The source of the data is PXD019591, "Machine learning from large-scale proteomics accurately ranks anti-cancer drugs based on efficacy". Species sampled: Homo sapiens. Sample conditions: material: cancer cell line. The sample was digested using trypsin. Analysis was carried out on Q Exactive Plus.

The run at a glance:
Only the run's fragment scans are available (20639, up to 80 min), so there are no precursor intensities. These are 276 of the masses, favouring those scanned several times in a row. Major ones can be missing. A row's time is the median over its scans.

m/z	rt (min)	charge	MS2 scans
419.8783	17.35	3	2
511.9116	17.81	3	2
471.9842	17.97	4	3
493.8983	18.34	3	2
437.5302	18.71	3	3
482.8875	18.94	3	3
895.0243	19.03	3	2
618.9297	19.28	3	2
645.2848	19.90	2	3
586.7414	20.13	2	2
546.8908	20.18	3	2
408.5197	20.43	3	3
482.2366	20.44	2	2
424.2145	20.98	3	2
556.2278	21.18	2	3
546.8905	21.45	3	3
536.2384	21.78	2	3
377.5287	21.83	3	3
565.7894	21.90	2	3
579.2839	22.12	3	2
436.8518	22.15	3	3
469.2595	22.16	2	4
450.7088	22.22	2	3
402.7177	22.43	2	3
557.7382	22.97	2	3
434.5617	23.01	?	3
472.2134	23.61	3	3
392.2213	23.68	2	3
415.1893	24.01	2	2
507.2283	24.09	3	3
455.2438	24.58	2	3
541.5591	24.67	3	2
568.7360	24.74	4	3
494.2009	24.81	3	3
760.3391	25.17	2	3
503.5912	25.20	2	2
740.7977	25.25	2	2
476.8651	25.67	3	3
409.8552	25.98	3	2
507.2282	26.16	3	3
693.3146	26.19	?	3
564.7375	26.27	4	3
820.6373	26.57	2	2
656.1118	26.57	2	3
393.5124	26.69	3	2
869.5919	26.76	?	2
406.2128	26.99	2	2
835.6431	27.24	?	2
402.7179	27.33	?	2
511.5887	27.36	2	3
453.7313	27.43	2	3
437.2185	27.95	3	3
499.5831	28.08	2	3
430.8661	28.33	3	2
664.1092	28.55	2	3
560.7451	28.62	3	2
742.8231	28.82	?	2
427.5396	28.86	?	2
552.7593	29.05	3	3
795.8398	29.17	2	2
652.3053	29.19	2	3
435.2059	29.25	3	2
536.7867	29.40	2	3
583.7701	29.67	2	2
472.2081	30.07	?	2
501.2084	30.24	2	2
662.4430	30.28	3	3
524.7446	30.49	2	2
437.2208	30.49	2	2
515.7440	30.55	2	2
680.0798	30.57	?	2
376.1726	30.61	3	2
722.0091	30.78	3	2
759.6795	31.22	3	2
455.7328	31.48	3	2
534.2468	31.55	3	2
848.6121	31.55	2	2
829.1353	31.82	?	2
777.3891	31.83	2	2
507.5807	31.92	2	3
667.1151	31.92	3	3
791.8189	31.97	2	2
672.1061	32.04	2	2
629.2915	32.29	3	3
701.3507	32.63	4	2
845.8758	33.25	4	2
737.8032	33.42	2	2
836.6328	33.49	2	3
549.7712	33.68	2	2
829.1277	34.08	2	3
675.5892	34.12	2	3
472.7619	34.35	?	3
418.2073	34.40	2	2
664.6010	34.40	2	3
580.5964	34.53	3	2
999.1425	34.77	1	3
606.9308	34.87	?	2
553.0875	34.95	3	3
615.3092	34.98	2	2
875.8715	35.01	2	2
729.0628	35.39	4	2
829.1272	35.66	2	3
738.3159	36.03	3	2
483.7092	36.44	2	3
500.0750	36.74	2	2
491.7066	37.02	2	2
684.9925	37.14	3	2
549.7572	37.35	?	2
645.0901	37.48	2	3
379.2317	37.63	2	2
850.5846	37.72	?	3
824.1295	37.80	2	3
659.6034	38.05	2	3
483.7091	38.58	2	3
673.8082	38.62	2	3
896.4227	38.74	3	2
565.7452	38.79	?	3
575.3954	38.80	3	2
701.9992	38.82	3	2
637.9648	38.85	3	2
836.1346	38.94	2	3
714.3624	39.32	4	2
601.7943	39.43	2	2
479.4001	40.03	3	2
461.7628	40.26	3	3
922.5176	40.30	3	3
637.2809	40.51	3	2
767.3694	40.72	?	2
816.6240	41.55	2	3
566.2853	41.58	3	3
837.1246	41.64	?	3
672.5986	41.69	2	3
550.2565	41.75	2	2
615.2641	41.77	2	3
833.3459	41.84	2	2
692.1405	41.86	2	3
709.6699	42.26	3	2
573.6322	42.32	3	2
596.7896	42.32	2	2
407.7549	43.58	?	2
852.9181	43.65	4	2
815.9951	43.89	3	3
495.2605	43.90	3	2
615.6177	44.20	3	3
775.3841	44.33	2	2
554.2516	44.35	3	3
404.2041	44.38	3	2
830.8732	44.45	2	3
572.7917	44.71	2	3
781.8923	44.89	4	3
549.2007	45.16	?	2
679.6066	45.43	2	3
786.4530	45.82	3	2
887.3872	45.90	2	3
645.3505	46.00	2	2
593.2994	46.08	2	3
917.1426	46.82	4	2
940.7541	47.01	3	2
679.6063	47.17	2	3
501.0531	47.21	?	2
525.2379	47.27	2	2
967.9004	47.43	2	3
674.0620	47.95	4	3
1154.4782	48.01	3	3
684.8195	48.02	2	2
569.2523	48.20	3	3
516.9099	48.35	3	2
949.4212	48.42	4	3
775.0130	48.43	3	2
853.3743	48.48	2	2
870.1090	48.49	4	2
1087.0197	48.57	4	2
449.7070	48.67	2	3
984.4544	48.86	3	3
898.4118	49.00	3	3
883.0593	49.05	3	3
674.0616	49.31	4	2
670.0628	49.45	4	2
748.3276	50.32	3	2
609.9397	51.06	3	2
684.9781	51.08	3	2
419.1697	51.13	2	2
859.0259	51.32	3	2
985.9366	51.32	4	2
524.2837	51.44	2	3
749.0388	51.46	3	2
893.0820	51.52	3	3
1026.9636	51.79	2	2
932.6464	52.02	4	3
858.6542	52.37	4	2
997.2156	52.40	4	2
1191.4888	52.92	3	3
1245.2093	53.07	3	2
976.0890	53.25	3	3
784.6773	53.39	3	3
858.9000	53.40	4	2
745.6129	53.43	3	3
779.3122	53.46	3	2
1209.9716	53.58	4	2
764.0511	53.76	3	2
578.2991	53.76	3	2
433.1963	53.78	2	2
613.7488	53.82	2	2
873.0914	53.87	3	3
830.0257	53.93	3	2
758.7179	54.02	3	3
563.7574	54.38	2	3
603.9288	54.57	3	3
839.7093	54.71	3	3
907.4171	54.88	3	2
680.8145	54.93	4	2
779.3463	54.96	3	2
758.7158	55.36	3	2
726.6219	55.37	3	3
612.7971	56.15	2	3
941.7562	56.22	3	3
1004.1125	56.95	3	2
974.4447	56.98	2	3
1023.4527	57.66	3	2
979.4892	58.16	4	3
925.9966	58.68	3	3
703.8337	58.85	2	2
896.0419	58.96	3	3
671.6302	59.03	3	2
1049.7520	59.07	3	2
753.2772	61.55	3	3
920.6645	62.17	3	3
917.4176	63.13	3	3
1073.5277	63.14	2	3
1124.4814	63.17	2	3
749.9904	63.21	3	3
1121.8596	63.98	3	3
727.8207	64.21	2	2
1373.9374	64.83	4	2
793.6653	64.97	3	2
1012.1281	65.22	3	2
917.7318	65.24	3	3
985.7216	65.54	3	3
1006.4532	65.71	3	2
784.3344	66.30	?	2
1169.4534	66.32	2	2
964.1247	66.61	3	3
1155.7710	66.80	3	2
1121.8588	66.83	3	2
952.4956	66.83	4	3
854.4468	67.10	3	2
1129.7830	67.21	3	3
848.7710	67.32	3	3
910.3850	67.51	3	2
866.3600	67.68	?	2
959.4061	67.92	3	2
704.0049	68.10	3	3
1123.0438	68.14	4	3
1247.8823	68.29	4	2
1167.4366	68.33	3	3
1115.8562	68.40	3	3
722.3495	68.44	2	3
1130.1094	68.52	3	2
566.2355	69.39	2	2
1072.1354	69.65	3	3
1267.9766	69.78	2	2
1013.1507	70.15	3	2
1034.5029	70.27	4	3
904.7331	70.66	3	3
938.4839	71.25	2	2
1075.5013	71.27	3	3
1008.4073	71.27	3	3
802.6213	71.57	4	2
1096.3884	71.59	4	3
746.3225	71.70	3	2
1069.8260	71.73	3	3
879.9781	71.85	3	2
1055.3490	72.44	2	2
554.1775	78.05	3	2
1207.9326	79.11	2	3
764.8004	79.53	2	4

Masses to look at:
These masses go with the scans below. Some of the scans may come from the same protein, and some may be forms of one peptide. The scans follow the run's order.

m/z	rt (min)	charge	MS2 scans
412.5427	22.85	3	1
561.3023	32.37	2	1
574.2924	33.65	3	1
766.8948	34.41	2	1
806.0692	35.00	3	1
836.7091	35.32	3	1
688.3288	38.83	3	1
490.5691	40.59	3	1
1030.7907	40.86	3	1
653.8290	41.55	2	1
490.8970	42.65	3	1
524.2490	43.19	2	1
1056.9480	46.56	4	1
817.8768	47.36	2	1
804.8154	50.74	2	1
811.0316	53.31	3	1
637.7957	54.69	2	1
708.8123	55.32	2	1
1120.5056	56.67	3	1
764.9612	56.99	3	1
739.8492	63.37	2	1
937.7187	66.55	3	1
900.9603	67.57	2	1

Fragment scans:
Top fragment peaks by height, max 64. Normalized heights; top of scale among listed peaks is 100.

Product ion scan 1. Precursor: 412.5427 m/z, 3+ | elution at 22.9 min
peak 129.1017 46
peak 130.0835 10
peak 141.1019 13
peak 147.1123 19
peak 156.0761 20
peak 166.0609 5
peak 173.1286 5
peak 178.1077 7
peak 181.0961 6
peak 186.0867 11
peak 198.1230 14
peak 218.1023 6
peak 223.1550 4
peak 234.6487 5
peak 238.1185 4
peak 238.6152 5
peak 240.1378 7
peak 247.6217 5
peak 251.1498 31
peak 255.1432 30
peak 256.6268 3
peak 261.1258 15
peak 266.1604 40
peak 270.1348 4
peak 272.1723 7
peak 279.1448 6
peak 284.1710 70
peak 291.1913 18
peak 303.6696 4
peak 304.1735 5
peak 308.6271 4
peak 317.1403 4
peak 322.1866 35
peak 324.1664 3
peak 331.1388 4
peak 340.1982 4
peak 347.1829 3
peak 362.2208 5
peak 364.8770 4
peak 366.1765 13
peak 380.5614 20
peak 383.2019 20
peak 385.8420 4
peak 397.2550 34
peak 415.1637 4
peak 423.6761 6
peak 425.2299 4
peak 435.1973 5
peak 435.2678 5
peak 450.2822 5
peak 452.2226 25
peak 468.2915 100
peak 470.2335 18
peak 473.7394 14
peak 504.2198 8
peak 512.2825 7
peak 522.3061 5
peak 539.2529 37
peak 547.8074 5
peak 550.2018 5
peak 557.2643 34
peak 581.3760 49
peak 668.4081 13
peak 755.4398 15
Best hit: S[+79.9663]KGQSSLALHK [0.99]
From: Ras-related protein Ral-B (RALB, P11234)
What each peak is: 129.1017 is y1-H2O, 147.1123 is y1, 186.0867 is internal GQ, 198.1230 is b2-H3PO4, 223.1550 is internal LH-CO, 234.6487 is y4^2, 251.1498 is internal LH, 255.1432 is b3-H3PO4, 266.1604 is y2-H2O, 284.1710 is y2, 291.1913 is y5^2, 322.1866 is internal ALH, 383.2019 is b4-H3PO4, 397.2550 is y3, 435.2678 is internal LALH, 450.2822 is y4-H2O, 468.2915 is y4, 470.2335 is b5-H3PO4, 550.2018 is b5-H2O, 557.2643 is b6-H3PO4, 581.3760 is y5, 668.4081 is y6, 755.4398 is y7

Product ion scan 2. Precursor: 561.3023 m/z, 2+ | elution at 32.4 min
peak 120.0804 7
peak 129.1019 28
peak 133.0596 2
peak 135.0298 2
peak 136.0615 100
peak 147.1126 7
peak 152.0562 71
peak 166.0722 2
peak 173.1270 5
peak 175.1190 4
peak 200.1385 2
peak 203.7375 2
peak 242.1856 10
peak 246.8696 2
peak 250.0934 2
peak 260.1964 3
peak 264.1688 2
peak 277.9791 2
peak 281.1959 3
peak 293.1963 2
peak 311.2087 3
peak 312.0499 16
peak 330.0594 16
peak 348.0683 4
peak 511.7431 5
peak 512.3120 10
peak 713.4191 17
Best hit: KLS[+79.9663]PGPTTLK [0.90]
From: Ataxin-7-like protein 2 (ATXN7L2, Q5T6C5)
What each peak is: 129.1019 is y1-H2O, 147.1126 is y1, 242.1856 is b2, 260.1964 is y2, 311.2087 is b3-H3PO4, 512.3120 is precursor-H3PO4^2, 713.4191 is y7

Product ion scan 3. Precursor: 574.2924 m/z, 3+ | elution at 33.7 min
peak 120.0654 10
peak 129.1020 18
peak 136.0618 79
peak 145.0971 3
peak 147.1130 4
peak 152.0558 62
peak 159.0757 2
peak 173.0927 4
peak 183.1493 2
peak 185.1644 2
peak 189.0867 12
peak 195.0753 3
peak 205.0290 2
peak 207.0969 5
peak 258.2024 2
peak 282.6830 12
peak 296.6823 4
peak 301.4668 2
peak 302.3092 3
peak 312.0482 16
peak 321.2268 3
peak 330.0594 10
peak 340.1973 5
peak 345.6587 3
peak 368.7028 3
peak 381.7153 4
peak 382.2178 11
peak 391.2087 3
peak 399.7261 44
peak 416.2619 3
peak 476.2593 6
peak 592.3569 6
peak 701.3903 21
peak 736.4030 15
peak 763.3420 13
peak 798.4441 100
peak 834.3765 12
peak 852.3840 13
Best hit: KPLTS[+79.9663]SSAAPQRPIST [0.40]; else KPLT[+79.9663]SSSAAPQRPIST [0.25]; else KPLTSS[+79.9663]SAAPQRPIST [0.25]; else KPLTSSS[+79.9663]AAPQRPIST [0.05]
From: Microtubule-associated protein RP/EB family member 1 (MAPRE1, Q15691)
What each peak is for the first candidate: 120.0654 is y1, 159.0757 is internal SA, 189.0867 is y2-H2O, 207.0969 is y2, 321.2268 is b3-H2O, 382.2178 is internal PQR, 391.2087 is y7-NH3^2, 399.7261 is y7^2, 592.3569 is internal PQRPI, 701.3903 is y6, 763.3420 is b7-H2O, 798.4441 is y7, 834.3765 is b8-H2O, 852.3840 is b8

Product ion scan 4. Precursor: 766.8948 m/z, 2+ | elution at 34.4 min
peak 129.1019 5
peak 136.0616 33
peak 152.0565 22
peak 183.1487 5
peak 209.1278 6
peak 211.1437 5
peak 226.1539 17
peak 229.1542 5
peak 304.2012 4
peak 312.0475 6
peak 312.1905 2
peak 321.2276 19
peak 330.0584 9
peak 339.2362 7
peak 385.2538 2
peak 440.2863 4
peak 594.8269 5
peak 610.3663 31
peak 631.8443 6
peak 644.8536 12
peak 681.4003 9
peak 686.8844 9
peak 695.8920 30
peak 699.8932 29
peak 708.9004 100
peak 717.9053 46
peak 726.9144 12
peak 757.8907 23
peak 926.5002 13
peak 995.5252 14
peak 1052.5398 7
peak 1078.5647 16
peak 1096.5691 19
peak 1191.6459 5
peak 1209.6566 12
Best hit: KPLTS[+79.9663]SSAAPQRPI [0.90]
From: Microtubule-associated protein RP/EB family member 1 (MAPRE1, Q15691)
What each peak is: 209.1278 is b2-NH3, 211.1437 is y2-H2O, 226.1539 is b2, 229.1542 is y2, 312.1905 is internal PLT, 321.2276 is b3-H2O, 339.2362 is b3, 385.2538 is y3, 440.2863 is b4, 610.3663 is y5, 681.4003 is y6, 717.9053 is precursor-H3PO4^2, 757.8907 is precursor-H2O^2, 926.5002 is y9, 995.5252 is y10-H3PO4, 1096.5691 is y11-H3PO4, 1209.6566 is y12-H3PO4

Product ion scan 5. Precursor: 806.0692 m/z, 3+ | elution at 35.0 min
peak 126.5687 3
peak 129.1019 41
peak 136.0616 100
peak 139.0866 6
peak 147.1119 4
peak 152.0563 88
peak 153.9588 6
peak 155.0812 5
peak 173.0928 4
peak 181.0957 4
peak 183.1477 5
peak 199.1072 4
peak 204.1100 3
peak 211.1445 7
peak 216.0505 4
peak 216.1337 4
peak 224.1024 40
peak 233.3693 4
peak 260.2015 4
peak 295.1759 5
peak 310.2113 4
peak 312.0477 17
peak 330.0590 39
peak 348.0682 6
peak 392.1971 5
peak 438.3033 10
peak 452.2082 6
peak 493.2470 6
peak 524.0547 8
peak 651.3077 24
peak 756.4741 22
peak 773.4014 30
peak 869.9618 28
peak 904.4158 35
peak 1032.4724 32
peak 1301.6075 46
Best hit: S[+79.9663]PGVEKPIVKPTAGAGPQETNMK [0.90]
From: Putative Polycomb group protein ASXL2 (ASXL2, Q76L83)
What each peak is: 129.1019 is y1-H2O, 147.1119 is y1, 224.1024 is b3-H3PO4, 310.2113 is internal PIV, 392.1971 is y3, 438.3033 is internal KPIV, 452.2082 is b5-H3PO4, 493.2470 is y4, 651.3077 is y13^2, 773.4014 is precursor-H3PO4^3, 869.9618 is y17^2, 904.4158 is y8, 1032.4724 is y10, 1301.6075 is y13

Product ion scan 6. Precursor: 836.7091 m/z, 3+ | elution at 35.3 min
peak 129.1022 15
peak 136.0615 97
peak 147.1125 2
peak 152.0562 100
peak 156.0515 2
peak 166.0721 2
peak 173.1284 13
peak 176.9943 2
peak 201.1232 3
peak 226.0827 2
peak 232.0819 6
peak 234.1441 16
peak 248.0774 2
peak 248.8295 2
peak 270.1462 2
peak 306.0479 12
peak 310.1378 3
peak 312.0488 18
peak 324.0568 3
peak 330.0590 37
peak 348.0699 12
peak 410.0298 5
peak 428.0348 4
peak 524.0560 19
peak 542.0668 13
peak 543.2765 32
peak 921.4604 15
Best hit: SLS[+79.9663]TDTSRQESDTVSYKPPDSK [0.30]; else SLSTDTSRQES[+79.9663]DTVSYKPPDSK [0.20]; else SLSTDTS[+79.9663]RQESDTVSYKPPDSK [0.15]; else SLST[+79.9663]DTSRQESDTVSYKPPDSK [0.10]
From: Testis-expressed protein 2 (TEX2, Q8IWB9), if the peptide is right
What each peak is for the first candidate: 129.1022 is y1-H2O, 147.1125 is y1, 173.1284 is a2, 201.1232 is b2, 234.1441 is y2, 270.1462 is b3-H3PO4, 543.2765 is y5, 921.4604 is y8

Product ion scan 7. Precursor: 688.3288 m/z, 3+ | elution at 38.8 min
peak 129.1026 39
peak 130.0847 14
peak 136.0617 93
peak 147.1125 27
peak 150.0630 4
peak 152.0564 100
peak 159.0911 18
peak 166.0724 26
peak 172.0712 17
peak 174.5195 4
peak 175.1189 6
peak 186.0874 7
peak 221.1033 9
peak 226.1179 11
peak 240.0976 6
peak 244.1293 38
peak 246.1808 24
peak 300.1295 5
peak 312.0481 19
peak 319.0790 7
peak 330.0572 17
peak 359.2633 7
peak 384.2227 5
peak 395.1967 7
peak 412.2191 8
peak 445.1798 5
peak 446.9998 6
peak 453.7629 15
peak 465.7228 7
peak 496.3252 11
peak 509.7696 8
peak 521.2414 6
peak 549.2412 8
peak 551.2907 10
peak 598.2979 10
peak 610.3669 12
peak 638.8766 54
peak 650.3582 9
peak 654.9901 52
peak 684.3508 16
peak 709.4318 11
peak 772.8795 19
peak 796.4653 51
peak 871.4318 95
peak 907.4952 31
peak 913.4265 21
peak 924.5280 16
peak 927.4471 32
Best hit: KDS[+79.9663]VWGSGGGQQSVNHLVK [0.98]
From: Programmed cell death protein 4 (PDCD4, Q53EL6)
What each peak is: 129.1026 is y1-H2O, 130.0847 is y1-NH3, 147.1125 is y1, 159.0911 is W immonium, 172.0712 is internal GGG, 226.1179 is b2-H2O, 244.1293 is b2, 246.1808 is y2, 300.1295 is internal GGGQ, 359.2633 is y3, 412.2191 is b4-H3PO4, 453.7629 is y8-H2O^2, 496.3252 is y4, 521.2414 is b11-H3PO4^2, 598.2979 is b5-H3PO4, 610.3669 is y5, 684.3508 is y14^2, 709.4318 is y6, 796.4653 is y7, 907.4952 is y8-NH3, 913.4265 is b10-H3PO4, 924.5280 is y8

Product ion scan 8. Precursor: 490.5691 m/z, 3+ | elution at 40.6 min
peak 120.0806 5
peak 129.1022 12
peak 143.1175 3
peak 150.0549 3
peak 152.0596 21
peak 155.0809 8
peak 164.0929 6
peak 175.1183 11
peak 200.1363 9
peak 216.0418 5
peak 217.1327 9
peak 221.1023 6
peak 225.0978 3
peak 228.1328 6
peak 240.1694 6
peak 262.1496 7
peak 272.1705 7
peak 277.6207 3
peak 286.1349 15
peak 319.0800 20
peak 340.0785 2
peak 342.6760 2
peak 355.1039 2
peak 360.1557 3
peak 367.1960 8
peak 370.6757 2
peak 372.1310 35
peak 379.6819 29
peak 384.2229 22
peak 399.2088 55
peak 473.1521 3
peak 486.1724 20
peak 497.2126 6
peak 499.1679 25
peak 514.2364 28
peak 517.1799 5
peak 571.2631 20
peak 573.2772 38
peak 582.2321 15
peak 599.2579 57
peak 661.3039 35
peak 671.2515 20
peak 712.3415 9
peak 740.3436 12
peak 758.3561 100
Best hit: Y[+79.9663]KNILPFDHSR [0.99]
From: Tyrosine-protein phosphatase non-receptor type 6 (PTPN6, P29350)
What each peak is: 120.0806 is F immonium, 175.1183 is y1, 216.0418 is a1, 225.0978 is internal HS, 228.1328 is internal NI, 262.1496 is y2, 355.1039 is b2-NH3, 360.1557 is internal PFD, 370.6757 is y6-H2O^2, 372.1310 is b2, 379.6819 is y6^2, 399.2088 is y3, 486.1724 is b3, 497.2126 is y4-NH3, 514.2364 is y4, 571.2631 is a4, 582.2321 is b4-NH3, 599.2579 is b4, 661.3039 is y5, 712.3415 is b5, 740.3436 is y6-H2O, 758.3561 is y6

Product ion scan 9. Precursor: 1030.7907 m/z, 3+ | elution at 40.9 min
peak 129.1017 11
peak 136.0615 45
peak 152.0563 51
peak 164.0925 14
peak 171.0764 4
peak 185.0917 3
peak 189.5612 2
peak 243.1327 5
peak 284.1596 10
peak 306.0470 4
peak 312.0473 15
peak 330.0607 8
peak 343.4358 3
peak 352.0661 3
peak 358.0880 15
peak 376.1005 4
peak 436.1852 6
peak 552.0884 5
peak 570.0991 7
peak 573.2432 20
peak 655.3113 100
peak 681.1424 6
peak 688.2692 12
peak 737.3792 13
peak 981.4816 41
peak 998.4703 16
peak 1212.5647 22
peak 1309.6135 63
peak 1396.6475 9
Best hit: STLESEKPGS[+79.9663]PEAAETSPPSNIIDHC[+57.0215]EK [0.60]; else STLES[+79.9663]EKPGSPEAAETSPPSNIIDHC[+57.0215]EK [0.10]; else ST[+79.9663]LESEKPGSPEAAETSPPSNIIDHC[+57.0215]EK [0.10]; else S[+79.9663]TLESEKPGSPEAAETSPPSNIIDHC[+57.0215]EK [0.05]
From: Remodeling and spacing factor 1 (RSF1, Q96T23)
What each peak is for the first candidate: 129.1017 is y1-H2O, 171.0764 is b2-H2O, 185.0917 is internal SP, 243.1327 is internal LE, 284.1596 is b3-H2O, 436.1852 is y3, 573.2432 is y4, 655.3113 is y11^2, 688.2692 is y5, 998.4703 is b10-H3PO4, 1212.5647 is y10, 1309.6135 is y11, 1396.6475 is y12

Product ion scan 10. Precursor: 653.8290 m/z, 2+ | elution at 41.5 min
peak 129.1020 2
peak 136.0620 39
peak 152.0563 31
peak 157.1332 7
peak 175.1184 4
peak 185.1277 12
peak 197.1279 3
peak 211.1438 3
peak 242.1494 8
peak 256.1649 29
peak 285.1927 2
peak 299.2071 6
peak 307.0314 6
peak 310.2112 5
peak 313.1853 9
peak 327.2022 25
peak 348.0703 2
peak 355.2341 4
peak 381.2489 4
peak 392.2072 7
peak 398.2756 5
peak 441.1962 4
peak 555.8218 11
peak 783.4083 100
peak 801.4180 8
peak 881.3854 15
Best hit: ALAAVPS[+79.9663]AGSVQR [0.50]; else ALAAVPSAGS[+79.9663]VQR [0.40]
From: Protein scribble homolog (SCRIB, Q14160)
What each peak is for the first candidate: 157.1332 is a2, 175.1184 is y1, 185.1277 is b2, 197.1279 is internal VP, 242.1494 is internal AAV, 256.1649 is b3, 299.2071 is a4, 327.2022 is b4, 355.2341 is internal LAAV, 392.2072 is y8-H3PO4^2, 441.1962 is y8^2, 783.4083 is y8-H3PO4, 881.3854 is y8

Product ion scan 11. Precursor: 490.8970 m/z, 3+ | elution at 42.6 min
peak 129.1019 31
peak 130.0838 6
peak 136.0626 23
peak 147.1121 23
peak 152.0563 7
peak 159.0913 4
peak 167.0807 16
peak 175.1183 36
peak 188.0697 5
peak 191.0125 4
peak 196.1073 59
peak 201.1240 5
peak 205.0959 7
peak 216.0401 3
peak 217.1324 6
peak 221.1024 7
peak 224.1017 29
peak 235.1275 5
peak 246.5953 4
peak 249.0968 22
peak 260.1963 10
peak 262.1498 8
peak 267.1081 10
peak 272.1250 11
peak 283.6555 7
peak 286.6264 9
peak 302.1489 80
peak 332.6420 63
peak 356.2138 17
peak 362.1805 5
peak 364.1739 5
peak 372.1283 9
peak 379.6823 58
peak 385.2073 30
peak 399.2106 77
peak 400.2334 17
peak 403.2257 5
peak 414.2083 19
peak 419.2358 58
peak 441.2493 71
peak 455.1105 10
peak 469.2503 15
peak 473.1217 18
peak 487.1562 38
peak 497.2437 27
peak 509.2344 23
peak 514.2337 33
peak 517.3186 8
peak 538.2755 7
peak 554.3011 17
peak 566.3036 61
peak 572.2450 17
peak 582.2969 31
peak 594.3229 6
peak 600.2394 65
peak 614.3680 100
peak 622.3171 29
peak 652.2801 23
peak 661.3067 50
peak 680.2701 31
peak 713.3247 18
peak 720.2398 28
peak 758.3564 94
Best hit: Y[+79.9663]KDILPFDHSR [0.99]
From: Tyrosine-protein phosphatase non-receptor type 12 (PTPN12, Q05209)
What each peak is: 175.1183 is y1, 216.0401 is a1, 262.1498 is y2, 372.1283 is b2, 379.6823 is y6^2, 399.2106 is y3, 487.1562 is b3, 514.2337 is y4, 572.2450 is a4, 600.2394 is b4, 661.3067 is y5, 713.3247 is b5, 758.3564 is y6

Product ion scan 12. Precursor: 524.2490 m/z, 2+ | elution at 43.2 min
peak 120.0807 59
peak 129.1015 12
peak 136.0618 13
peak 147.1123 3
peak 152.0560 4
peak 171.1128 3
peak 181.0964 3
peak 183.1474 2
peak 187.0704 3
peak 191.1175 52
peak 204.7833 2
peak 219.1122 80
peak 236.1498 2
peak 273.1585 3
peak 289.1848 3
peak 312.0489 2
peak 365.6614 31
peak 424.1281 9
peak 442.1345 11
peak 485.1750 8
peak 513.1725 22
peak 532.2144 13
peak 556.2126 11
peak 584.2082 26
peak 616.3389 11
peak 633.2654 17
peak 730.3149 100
Best hit: FAVPTY[+79.9663]AAK [0.99]
From: Disintegrin and metalloproteinase domain-containing protein 9 (ADAM9, Q13443)
What each peak is: 120.0807 is F immonium, 129.1015 is y1-H2O, 147.1123 is y1, 171.1128 is internal AV, 191.1175 is a2, 219.1122 is b2, 289.1848 is y3, 365.6614 is y6^2, 424.1281 is internal PTY[+79.9663]-H2O, 442.1345 is internal PTY[+79.9663], 513.1725 is internal PTY[+79.9663]A, 532.2144 is y4, 584.2082 is internal PTY[+79.9663]AA, 633.2654 is y5, 730.3149 is y6

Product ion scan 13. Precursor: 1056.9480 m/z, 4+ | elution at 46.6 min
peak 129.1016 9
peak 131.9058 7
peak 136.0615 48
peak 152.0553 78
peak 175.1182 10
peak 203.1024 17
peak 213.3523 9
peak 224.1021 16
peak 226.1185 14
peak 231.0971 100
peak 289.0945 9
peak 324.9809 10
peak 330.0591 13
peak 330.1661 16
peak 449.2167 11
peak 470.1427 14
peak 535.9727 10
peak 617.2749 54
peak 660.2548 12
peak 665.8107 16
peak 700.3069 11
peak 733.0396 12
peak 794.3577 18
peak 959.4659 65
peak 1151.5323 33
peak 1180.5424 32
Best hit: TEVPGS[+79.9663]PAGTEGNC[+57.0215]QEATGPSTVDTQNEPLDMKEPDEEK [0.45]; else TEVPGSPAGT[+79.9663]EGNC[+57.0215]QEATGPSTVDTQNEPLDMKEPDEEK [0.05]; else TEVPGSPAGTEGNC[+57.0215]QEAT[+79.9663]GPSTVDTQNEPLDMKEPDEEK [0.05]
From: Leucine-rich repeat flightless-interacting protein 1 (LRRFIP1, Q32MZ4), if the peptide is right
What each peak is for the first candidate: 129.1016 is y1-H2O, 203.1024 is y3^2, 226.1185 is internal PAG, 231.0971 is b2, 330.1661 is b3, 617.2749 is y5, 665.8107 is y11^2, 1151.5323 is y20^2

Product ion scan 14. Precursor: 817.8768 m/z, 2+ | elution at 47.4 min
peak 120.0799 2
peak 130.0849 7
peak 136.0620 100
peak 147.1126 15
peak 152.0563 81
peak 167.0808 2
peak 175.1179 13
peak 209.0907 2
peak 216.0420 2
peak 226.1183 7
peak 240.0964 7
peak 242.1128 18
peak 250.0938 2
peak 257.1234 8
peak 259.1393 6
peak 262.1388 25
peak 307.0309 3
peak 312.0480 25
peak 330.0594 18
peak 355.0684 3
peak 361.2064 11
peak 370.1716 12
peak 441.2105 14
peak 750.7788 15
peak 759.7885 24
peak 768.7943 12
Best hit: [+42.0106]-AQQAADKY[+79.9663]LYVDK [0.90]; else [+42.0106]-AQQAADKYLY[+79.9663]VDK [0.10]
From: Myosin-9 (MYH9, P35579)
What each peak is for the first candidate: 130.0849 is y1-NH3, 147.1126 is y1, 216.0420 is Y(ph) immonium, 242.1128 is b2, 262.1388 is y2, 361.2064 is y3, 370.1716 is b3, 441.2105 is b4

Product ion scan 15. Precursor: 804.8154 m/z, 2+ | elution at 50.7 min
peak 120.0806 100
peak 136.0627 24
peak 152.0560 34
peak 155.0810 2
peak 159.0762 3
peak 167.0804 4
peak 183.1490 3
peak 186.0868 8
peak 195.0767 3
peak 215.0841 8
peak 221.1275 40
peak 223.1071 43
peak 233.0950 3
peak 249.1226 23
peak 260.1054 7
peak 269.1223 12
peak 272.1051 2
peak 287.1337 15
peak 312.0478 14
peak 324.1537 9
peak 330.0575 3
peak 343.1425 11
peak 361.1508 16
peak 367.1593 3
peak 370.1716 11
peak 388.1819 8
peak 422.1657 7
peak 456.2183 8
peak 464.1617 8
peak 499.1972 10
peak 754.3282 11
Best hit: AGMTSS[+79.9663]PDATTGQTFG [0.55]; else AGMTSSPDAT[+79.9663]TGQTFG [0.10]; else AGMTSSPDATT[+79.9663]GQTFG [0.10]; else AGMTS[+79.9663]SPDATTGQTFG [0.05]
From: Zinc finger protein 148 (ZNF148, Q9UQR1)
What each peak is for the first candidate: 120.0806 is F immonium, 159.0762 is internal TG, 186.0868 is internal GQ, 215.0841 is internal MT-H2O, 221.1275 is internal TF-CO, 223.1071 is y2, 233.0950 is internal MT, 249.1226 is internal TF, 260.1054 is b3, 269.1223 is internal TGQ-H2O, 287.1337 is internal TGQ, 324.1537 is y3, 343.1425 is b4-H2O, 361.1508 is b4, 388.1819 is internal TTGQ

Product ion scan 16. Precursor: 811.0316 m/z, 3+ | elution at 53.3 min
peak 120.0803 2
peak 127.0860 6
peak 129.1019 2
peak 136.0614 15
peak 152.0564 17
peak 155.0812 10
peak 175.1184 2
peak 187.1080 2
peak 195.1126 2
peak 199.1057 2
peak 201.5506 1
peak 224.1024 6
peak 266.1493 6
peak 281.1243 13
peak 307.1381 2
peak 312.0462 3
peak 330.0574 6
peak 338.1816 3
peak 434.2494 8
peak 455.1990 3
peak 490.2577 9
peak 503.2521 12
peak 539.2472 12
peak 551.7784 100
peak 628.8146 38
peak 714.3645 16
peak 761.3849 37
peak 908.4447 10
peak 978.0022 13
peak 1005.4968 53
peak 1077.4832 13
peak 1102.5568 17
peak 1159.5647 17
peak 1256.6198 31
Best hit: GPGS[+79.9663]PPRT[+79.9663]PPAPGPPSFEEQLR [0.90]
From: Ankyrin repeat domain-containing protein 13D (ANKRD13D, Q6ZTN6)
What each peak is: 120.0803 is F immonium, 127.0860 is a2, 155.0812 is b2, 175.1184 is y1, 195.1126 is internal PP, 266.1493 is internal PPA, 281.1243 is b4-H3PO4, 455.1990 is b9-H3PO4^2, 503.2521 is y8^2, 539.2472 is b11-H3PO4^2, 551.7784 is y9^2, 628.8146 is y11^2, 761.3849 is y14^2, 908.4447 is y7, 978.0022 is y18-H3PO4^2, 1005.4968 is y8, 1077.4832 is b11-H3PO4, 1102.5568 is y9, 1159.5647 is y10, 1256.6198 is y11

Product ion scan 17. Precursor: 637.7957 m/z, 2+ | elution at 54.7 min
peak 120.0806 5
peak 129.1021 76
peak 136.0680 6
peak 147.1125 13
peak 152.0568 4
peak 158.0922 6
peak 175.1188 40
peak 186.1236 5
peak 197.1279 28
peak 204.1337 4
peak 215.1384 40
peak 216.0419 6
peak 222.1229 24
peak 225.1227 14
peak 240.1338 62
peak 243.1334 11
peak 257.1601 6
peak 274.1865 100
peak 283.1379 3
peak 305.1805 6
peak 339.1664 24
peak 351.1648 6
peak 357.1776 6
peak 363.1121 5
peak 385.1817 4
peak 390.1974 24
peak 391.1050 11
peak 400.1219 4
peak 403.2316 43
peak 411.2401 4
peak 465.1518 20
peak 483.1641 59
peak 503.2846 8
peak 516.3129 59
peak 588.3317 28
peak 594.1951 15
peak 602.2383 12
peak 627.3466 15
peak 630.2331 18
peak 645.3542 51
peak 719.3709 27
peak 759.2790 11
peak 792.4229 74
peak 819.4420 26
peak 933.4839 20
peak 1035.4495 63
Best hit: [-17.0265]-QKY[+79.9663]FELEVR [0.99]
From: Protein scribble homolog (SCRIB, Q14160)
What each peak is: 120.0806 is F immonium, 158.0922 is y1-NH3, 175.1188 is y1, 215.1384 is internal EL-CO, 216.0419 is Y(ph) immonium, 222.1229 is b2-H2O, 225.1227 is internal EL-H2O, 240.1338 is b2, 243.1334 is internal EL, 257.1601 is y2-NH3, 274.1865 is y2, 363.1121 is internal Y[+79.9663]F-CO, 391.1050 is internal Y[+79.9663]F, 403.2316 is y3, 465.1518 is b3-H2O, 483.1641 is b3, 516.3129 is y4, 602.2383 is a4, 627.3466 is y5-H2O, 630.2331 is b4, 645.3542 is y5, 759.2790 is b5, 792.4229 is y6, 1035.4495 is y7

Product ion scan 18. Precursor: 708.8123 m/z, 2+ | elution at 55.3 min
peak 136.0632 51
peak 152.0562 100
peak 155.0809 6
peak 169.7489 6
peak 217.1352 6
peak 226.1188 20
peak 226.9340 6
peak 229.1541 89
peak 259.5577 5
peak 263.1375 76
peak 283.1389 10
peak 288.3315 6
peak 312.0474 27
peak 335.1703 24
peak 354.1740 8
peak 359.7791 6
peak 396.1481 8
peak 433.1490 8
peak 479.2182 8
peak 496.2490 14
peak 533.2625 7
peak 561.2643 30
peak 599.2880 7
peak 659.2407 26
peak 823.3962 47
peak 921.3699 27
Best hit: GPQAAAPPAS[+79.9663]PEPF [0.85]
From: Trafficking protein particle complex subunit 12 (TRAPPC12, Q8WVT3)
What each peak is: 155.0809 is b2, 263.1375 is y2, 283.1389 is b3, 354.1740 is b4, 433.1490 is internal PPAS[+79.9663], 479.2182 is b6-NH3, 496.2490 is b6, 659.2407 is internal PPAS[+79.9663]PE, 823.3962 is y8-H3PO4, 921.3699 is y8

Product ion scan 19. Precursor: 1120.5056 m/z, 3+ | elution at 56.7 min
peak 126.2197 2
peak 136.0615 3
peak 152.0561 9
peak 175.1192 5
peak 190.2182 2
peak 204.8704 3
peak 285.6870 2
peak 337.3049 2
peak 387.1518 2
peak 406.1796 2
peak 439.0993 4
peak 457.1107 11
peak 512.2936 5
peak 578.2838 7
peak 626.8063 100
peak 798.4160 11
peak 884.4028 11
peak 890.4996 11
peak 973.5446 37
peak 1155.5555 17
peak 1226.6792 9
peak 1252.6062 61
Best hit: T[+79.9663]PPRDLPTIPGVTS[+79.9663]PSSDEPPMEASQSHLR [0.70]; else T[+79.9663]PPRDLPTIPGVT[+79.9663]SPSSDEPPMEASQSHLR [0.05]; else TPPRDLPT[+79.9663]IPGVTS[+79.9663]PSSDEPPMEASQSHLR [0.05]
From: Eukaryotic translation initiation factor 4E-binding protein 1 (EIF4EBP1, Q13541)
What each peak is for the first candidate: 175.1192 is y1, 387.1518 is internal PSSD, 512.2936 is y4, 578.2838 is y10^2, 626.8063 is y11^2, 798.4160 is y7, 884.4028 is y16^2, 973.5446 is b9-H3PO4, 1155.5555 is y10, 1226.6792 is b12-H3PO4, 1252.6062 is y11

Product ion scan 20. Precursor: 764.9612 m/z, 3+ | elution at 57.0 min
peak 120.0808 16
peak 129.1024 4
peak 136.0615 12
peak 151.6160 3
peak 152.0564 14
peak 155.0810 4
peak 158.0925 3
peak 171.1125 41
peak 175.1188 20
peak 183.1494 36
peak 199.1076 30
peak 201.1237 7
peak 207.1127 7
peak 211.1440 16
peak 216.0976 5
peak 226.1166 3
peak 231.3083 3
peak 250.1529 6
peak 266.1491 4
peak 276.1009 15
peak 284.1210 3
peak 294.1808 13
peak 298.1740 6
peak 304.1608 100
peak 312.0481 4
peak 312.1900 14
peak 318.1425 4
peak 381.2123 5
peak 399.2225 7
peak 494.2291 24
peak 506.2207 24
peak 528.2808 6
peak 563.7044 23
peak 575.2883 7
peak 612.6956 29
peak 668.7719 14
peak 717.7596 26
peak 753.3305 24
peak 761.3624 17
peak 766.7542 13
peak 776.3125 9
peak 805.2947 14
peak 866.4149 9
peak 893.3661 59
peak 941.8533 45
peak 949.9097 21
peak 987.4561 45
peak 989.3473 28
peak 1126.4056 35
Best hit: TPLSFTNPLHS[+79.9663]DDS[+79.9663]DSDER [0.98]
From: Tyrosine-protein phosphatase non-receptor type 12 (PTPN12, Q05209)
What each peak is: 120.0808 is F immonium, 158.0925 is y1-NH3, 171.1125 is a2, 175.1188 is y1, 183.1494 is internal PL-CO, 199.1076 is b2, 201.1237 is internal LS, 211.1440 is internal PL, 216.0976 is internal TN, 294.1808 is b3-H2O, 298.1740 is internal PLS, 304.1608 is y2, 312.1900 is b3, 381.2123 is b4-H2O, 399.2225 is b4, 506.2207 is y4, 528.2808 is b5-H2O, 612.6956 is y10-H3PO4^2, 717.7596 is y12-H3PO4^2, 766.7542 is y12^2, 805.2947 is y7-H3PO4

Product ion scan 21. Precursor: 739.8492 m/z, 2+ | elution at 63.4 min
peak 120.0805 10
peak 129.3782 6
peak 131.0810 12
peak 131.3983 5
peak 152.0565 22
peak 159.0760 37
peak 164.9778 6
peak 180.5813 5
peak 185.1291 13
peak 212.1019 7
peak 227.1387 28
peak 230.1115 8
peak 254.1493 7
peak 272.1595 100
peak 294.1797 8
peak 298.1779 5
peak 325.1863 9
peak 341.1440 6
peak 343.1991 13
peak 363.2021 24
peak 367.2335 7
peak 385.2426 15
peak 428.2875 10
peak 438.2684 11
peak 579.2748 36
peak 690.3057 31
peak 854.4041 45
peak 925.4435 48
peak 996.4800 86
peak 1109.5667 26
Best hit: SALLAAFQSES[+79.9663]FK [0.90]; else SALLAAFQS[+79.9663]ESFK [0.05]
From: Protein DOP1B (DOP1B, Q9Y3R5)
What each peak is for the first candidate: 120.0805 is F immonium, 131.0810 is a2, 159.0760 is b2, 185.1291 is internal AL, 254.1493 is b3-H2O, 272.1595 is b3, 294.1797 is y2, 363.2021 is y3-H3PO4, 367.2335 is b4-H2O, 385.2426 is b4, 438.2684 is b5-H2O, 579.2748 is y5-H3PO4, 854.4041 is y7-H3PO4, 925.4435 is y8-H3PO4, 996.4800 is y9-H3PO4, 1109.5667 is y10-H3PO4

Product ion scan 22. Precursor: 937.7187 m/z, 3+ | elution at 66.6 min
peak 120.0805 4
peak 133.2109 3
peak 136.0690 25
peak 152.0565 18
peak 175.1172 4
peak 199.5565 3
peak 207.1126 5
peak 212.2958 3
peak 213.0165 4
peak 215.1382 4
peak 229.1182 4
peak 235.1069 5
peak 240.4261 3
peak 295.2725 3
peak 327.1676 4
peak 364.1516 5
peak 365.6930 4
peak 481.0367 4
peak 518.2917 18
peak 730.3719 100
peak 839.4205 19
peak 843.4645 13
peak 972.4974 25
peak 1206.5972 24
Best hit: S[+79.9663]HLSESC[+57.0215]SIES[+79.9663]DIYAEIPDETLR [0.15]; else S[+79.9663]HLSESC[+57.0215]S[+79.9663]IESDIYAEIPDETLR [0.10]; else S[+79.9663]HLSES[+79.9663]C[+57.0215]SIESDIYAEIPDETLR [0.10]; else S[+79.9663]HLS[+79.9663]ESC[+57.0215]SIESDIYAEIPDETLR [0.10]
From: Protein-tyrosine kinase 2-beta (PTK2B, Q14289), if the peptide is right
What each peak is for the first candidate: 175.1172 is y1, 207.1126 is internal YA-CO, 215.1382 is internal TL, 229.1182 is internal DI, 235.1069 is internal YA, 364.1516 is internal YAE, 365.6930 is y6^2, 518.2917 is y4, 730.3719 is y6, 972.4974 is y8, 1206.5972 is y10

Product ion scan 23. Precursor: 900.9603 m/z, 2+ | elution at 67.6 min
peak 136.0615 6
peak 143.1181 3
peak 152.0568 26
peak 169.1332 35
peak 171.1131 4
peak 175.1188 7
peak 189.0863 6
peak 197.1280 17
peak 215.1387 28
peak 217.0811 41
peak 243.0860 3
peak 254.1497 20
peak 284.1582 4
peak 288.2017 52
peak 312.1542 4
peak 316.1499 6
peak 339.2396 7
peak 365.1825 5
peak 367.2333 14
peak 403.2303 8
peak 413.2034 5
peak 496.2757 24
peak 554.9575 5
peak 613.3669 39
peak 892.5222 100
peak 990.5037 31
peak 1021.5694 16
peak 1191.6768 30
Best hit: SEVPVGLEPIS[+79.9663]PLDLR [0.98]
From: Histone deacetylase 9 (HDAC9, Q9UKV0)
What each peak is: 143.1181 is internal GL-CO, 169.1332 is internal VP-CO, 171.1131 is internal GL, 175.1188 is y1, 189.0863 is a2, 197.1280 is internal VP, 217.0811 is b2, 254.1497 is internal PVG, 288.2017 is y2, 316.1499 is b3, 367.2333 is internal PVGL, 403.2303 is y3, 413.2034 is b4, 496.2757 is internal PVGLE, 613.3669 is y5, 892.5222 is y8-H3PO4, 990.5037 is y8, 1191.6768 is y11-H3PO4

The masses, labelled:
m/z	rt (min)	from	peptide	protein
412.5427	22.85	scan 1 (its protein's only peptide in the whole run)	S[+79.9663]KGQSSLALHK	RALB (rests on one peptide)
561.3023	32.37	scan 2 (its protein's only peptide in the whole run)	KLS[+79.9663]PGPTTLK	ATXN7L2 (rests on one peptide)
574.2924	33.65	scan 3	KPLTS[+79.9663]SSAAPQRPIST (site uncertain)	MAPRE1
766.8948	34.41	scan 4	KPLTS[+79.9663]SSAAPQRPI	MAPRE1
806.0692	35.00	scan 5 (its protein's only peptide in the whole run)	S[+79.9663]PGVEKPIVKPTAGAGPQETNMK	ASXL2 (rests on one peptide)
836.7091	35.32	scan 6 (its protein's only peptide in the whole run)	SLS[+79.9663]TDTSRQESDTVSYKPPDSK (only a guess)	TEX2, if the peptide is right (rests on one peptide)
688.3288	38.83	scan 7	KDS[+79.9663]VWGSGGGQQSVNHLVK	PDCD4
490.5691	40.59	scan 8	Y[+79.9663]KNILPFDHSR	PTPN6
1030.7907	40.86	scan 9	STLESEKPGS[+79.9663]PEAAETSPPSNIIDHC[+57.0215]EK (site uncertain)	RSF1
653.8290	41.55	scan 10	ALAAVPS[+79.9663]AGSVQR (site uncertain)	SCRIB
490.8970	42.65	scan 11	Y[+79.9663]KDILPFDHSR	PTPN12
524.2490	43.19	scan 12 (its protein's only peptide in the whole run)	FAVPTY[+79.9663]AAK	ADAM9 (rests on one peptide)
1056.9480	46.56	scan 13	TEVPGS[+79.9663]PAGTEGNC[+57.0215]QEATGPSTVDTQNEPLDMKEPDEEK (only a guess)	LRRFIP1, if the peptide is right
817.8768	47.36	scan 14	[+42.0106]-AQQAADKY[+79.9663]LYVDK (site uncertain)	MYH9
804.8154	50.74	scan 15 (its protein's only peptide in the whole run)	AGMTSS[+79.9663]PDATTGQTFG (site uncertain)	ZNF148 (rests on one peptide)
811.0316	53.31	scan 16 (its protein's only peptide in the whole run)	GPGS[+79.9663]PPRT[+79.9663]PPAPGPPSFEEQLR	ANKRD13D (rests on one peptide)
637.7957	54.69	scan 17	[-17.0265]-QKY[+79.9663]FELEVR	SCRIB
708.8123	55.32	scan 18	GPQAAAPPAS[+79.9663]PEPF	TRAPPC12
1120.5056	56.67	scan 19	T[+79.9663]PPRDLPTIPGVTS[+79.9663]PSSDEPPMEASQSHLR (site uncertain)	EIF4EBP1
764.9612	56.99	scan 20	TPLSFTNPLHS[+79.9663]DDS[+79.9663]DSDER	PTPN12
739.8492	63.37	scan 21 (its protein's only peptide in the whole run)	SALLAAFQSES[+79.9663]FK (site uncertain)	DOP1B (rests on one peptide)
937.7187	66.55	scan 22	S[+79.9663]HLSESC[+57.0215]SIES[+79.9663]DIYAEIPDETLR (only a guess)	PTK2B, if the peptide is right
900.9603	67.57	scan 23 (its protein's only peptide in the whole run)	SEVPVGLEPIS[+79.9663]PLDLR	HDAC9 (rests on one peptide)

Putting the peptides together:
- Scans 3 and 4: 2 peptides of Microtubule-associated protein RP/EB family member 1 (MAPRE1, Q15691). These scans cover residues 151-166 of its 268 residues.
- Scans 10 and 17: 2 peptides of Protein scribble homolog (SCRIB, Q14160). These scans cover residues 1270-1282 and 1358-1366 of its 1655 residues.
- Scans 11 and 20: 2 peptides of Tyrosine-protein phosphatase non-receptor type 12 (PTPN12, Q05209). These scans cover residues 64-74 and 593-611 of its 780 residues.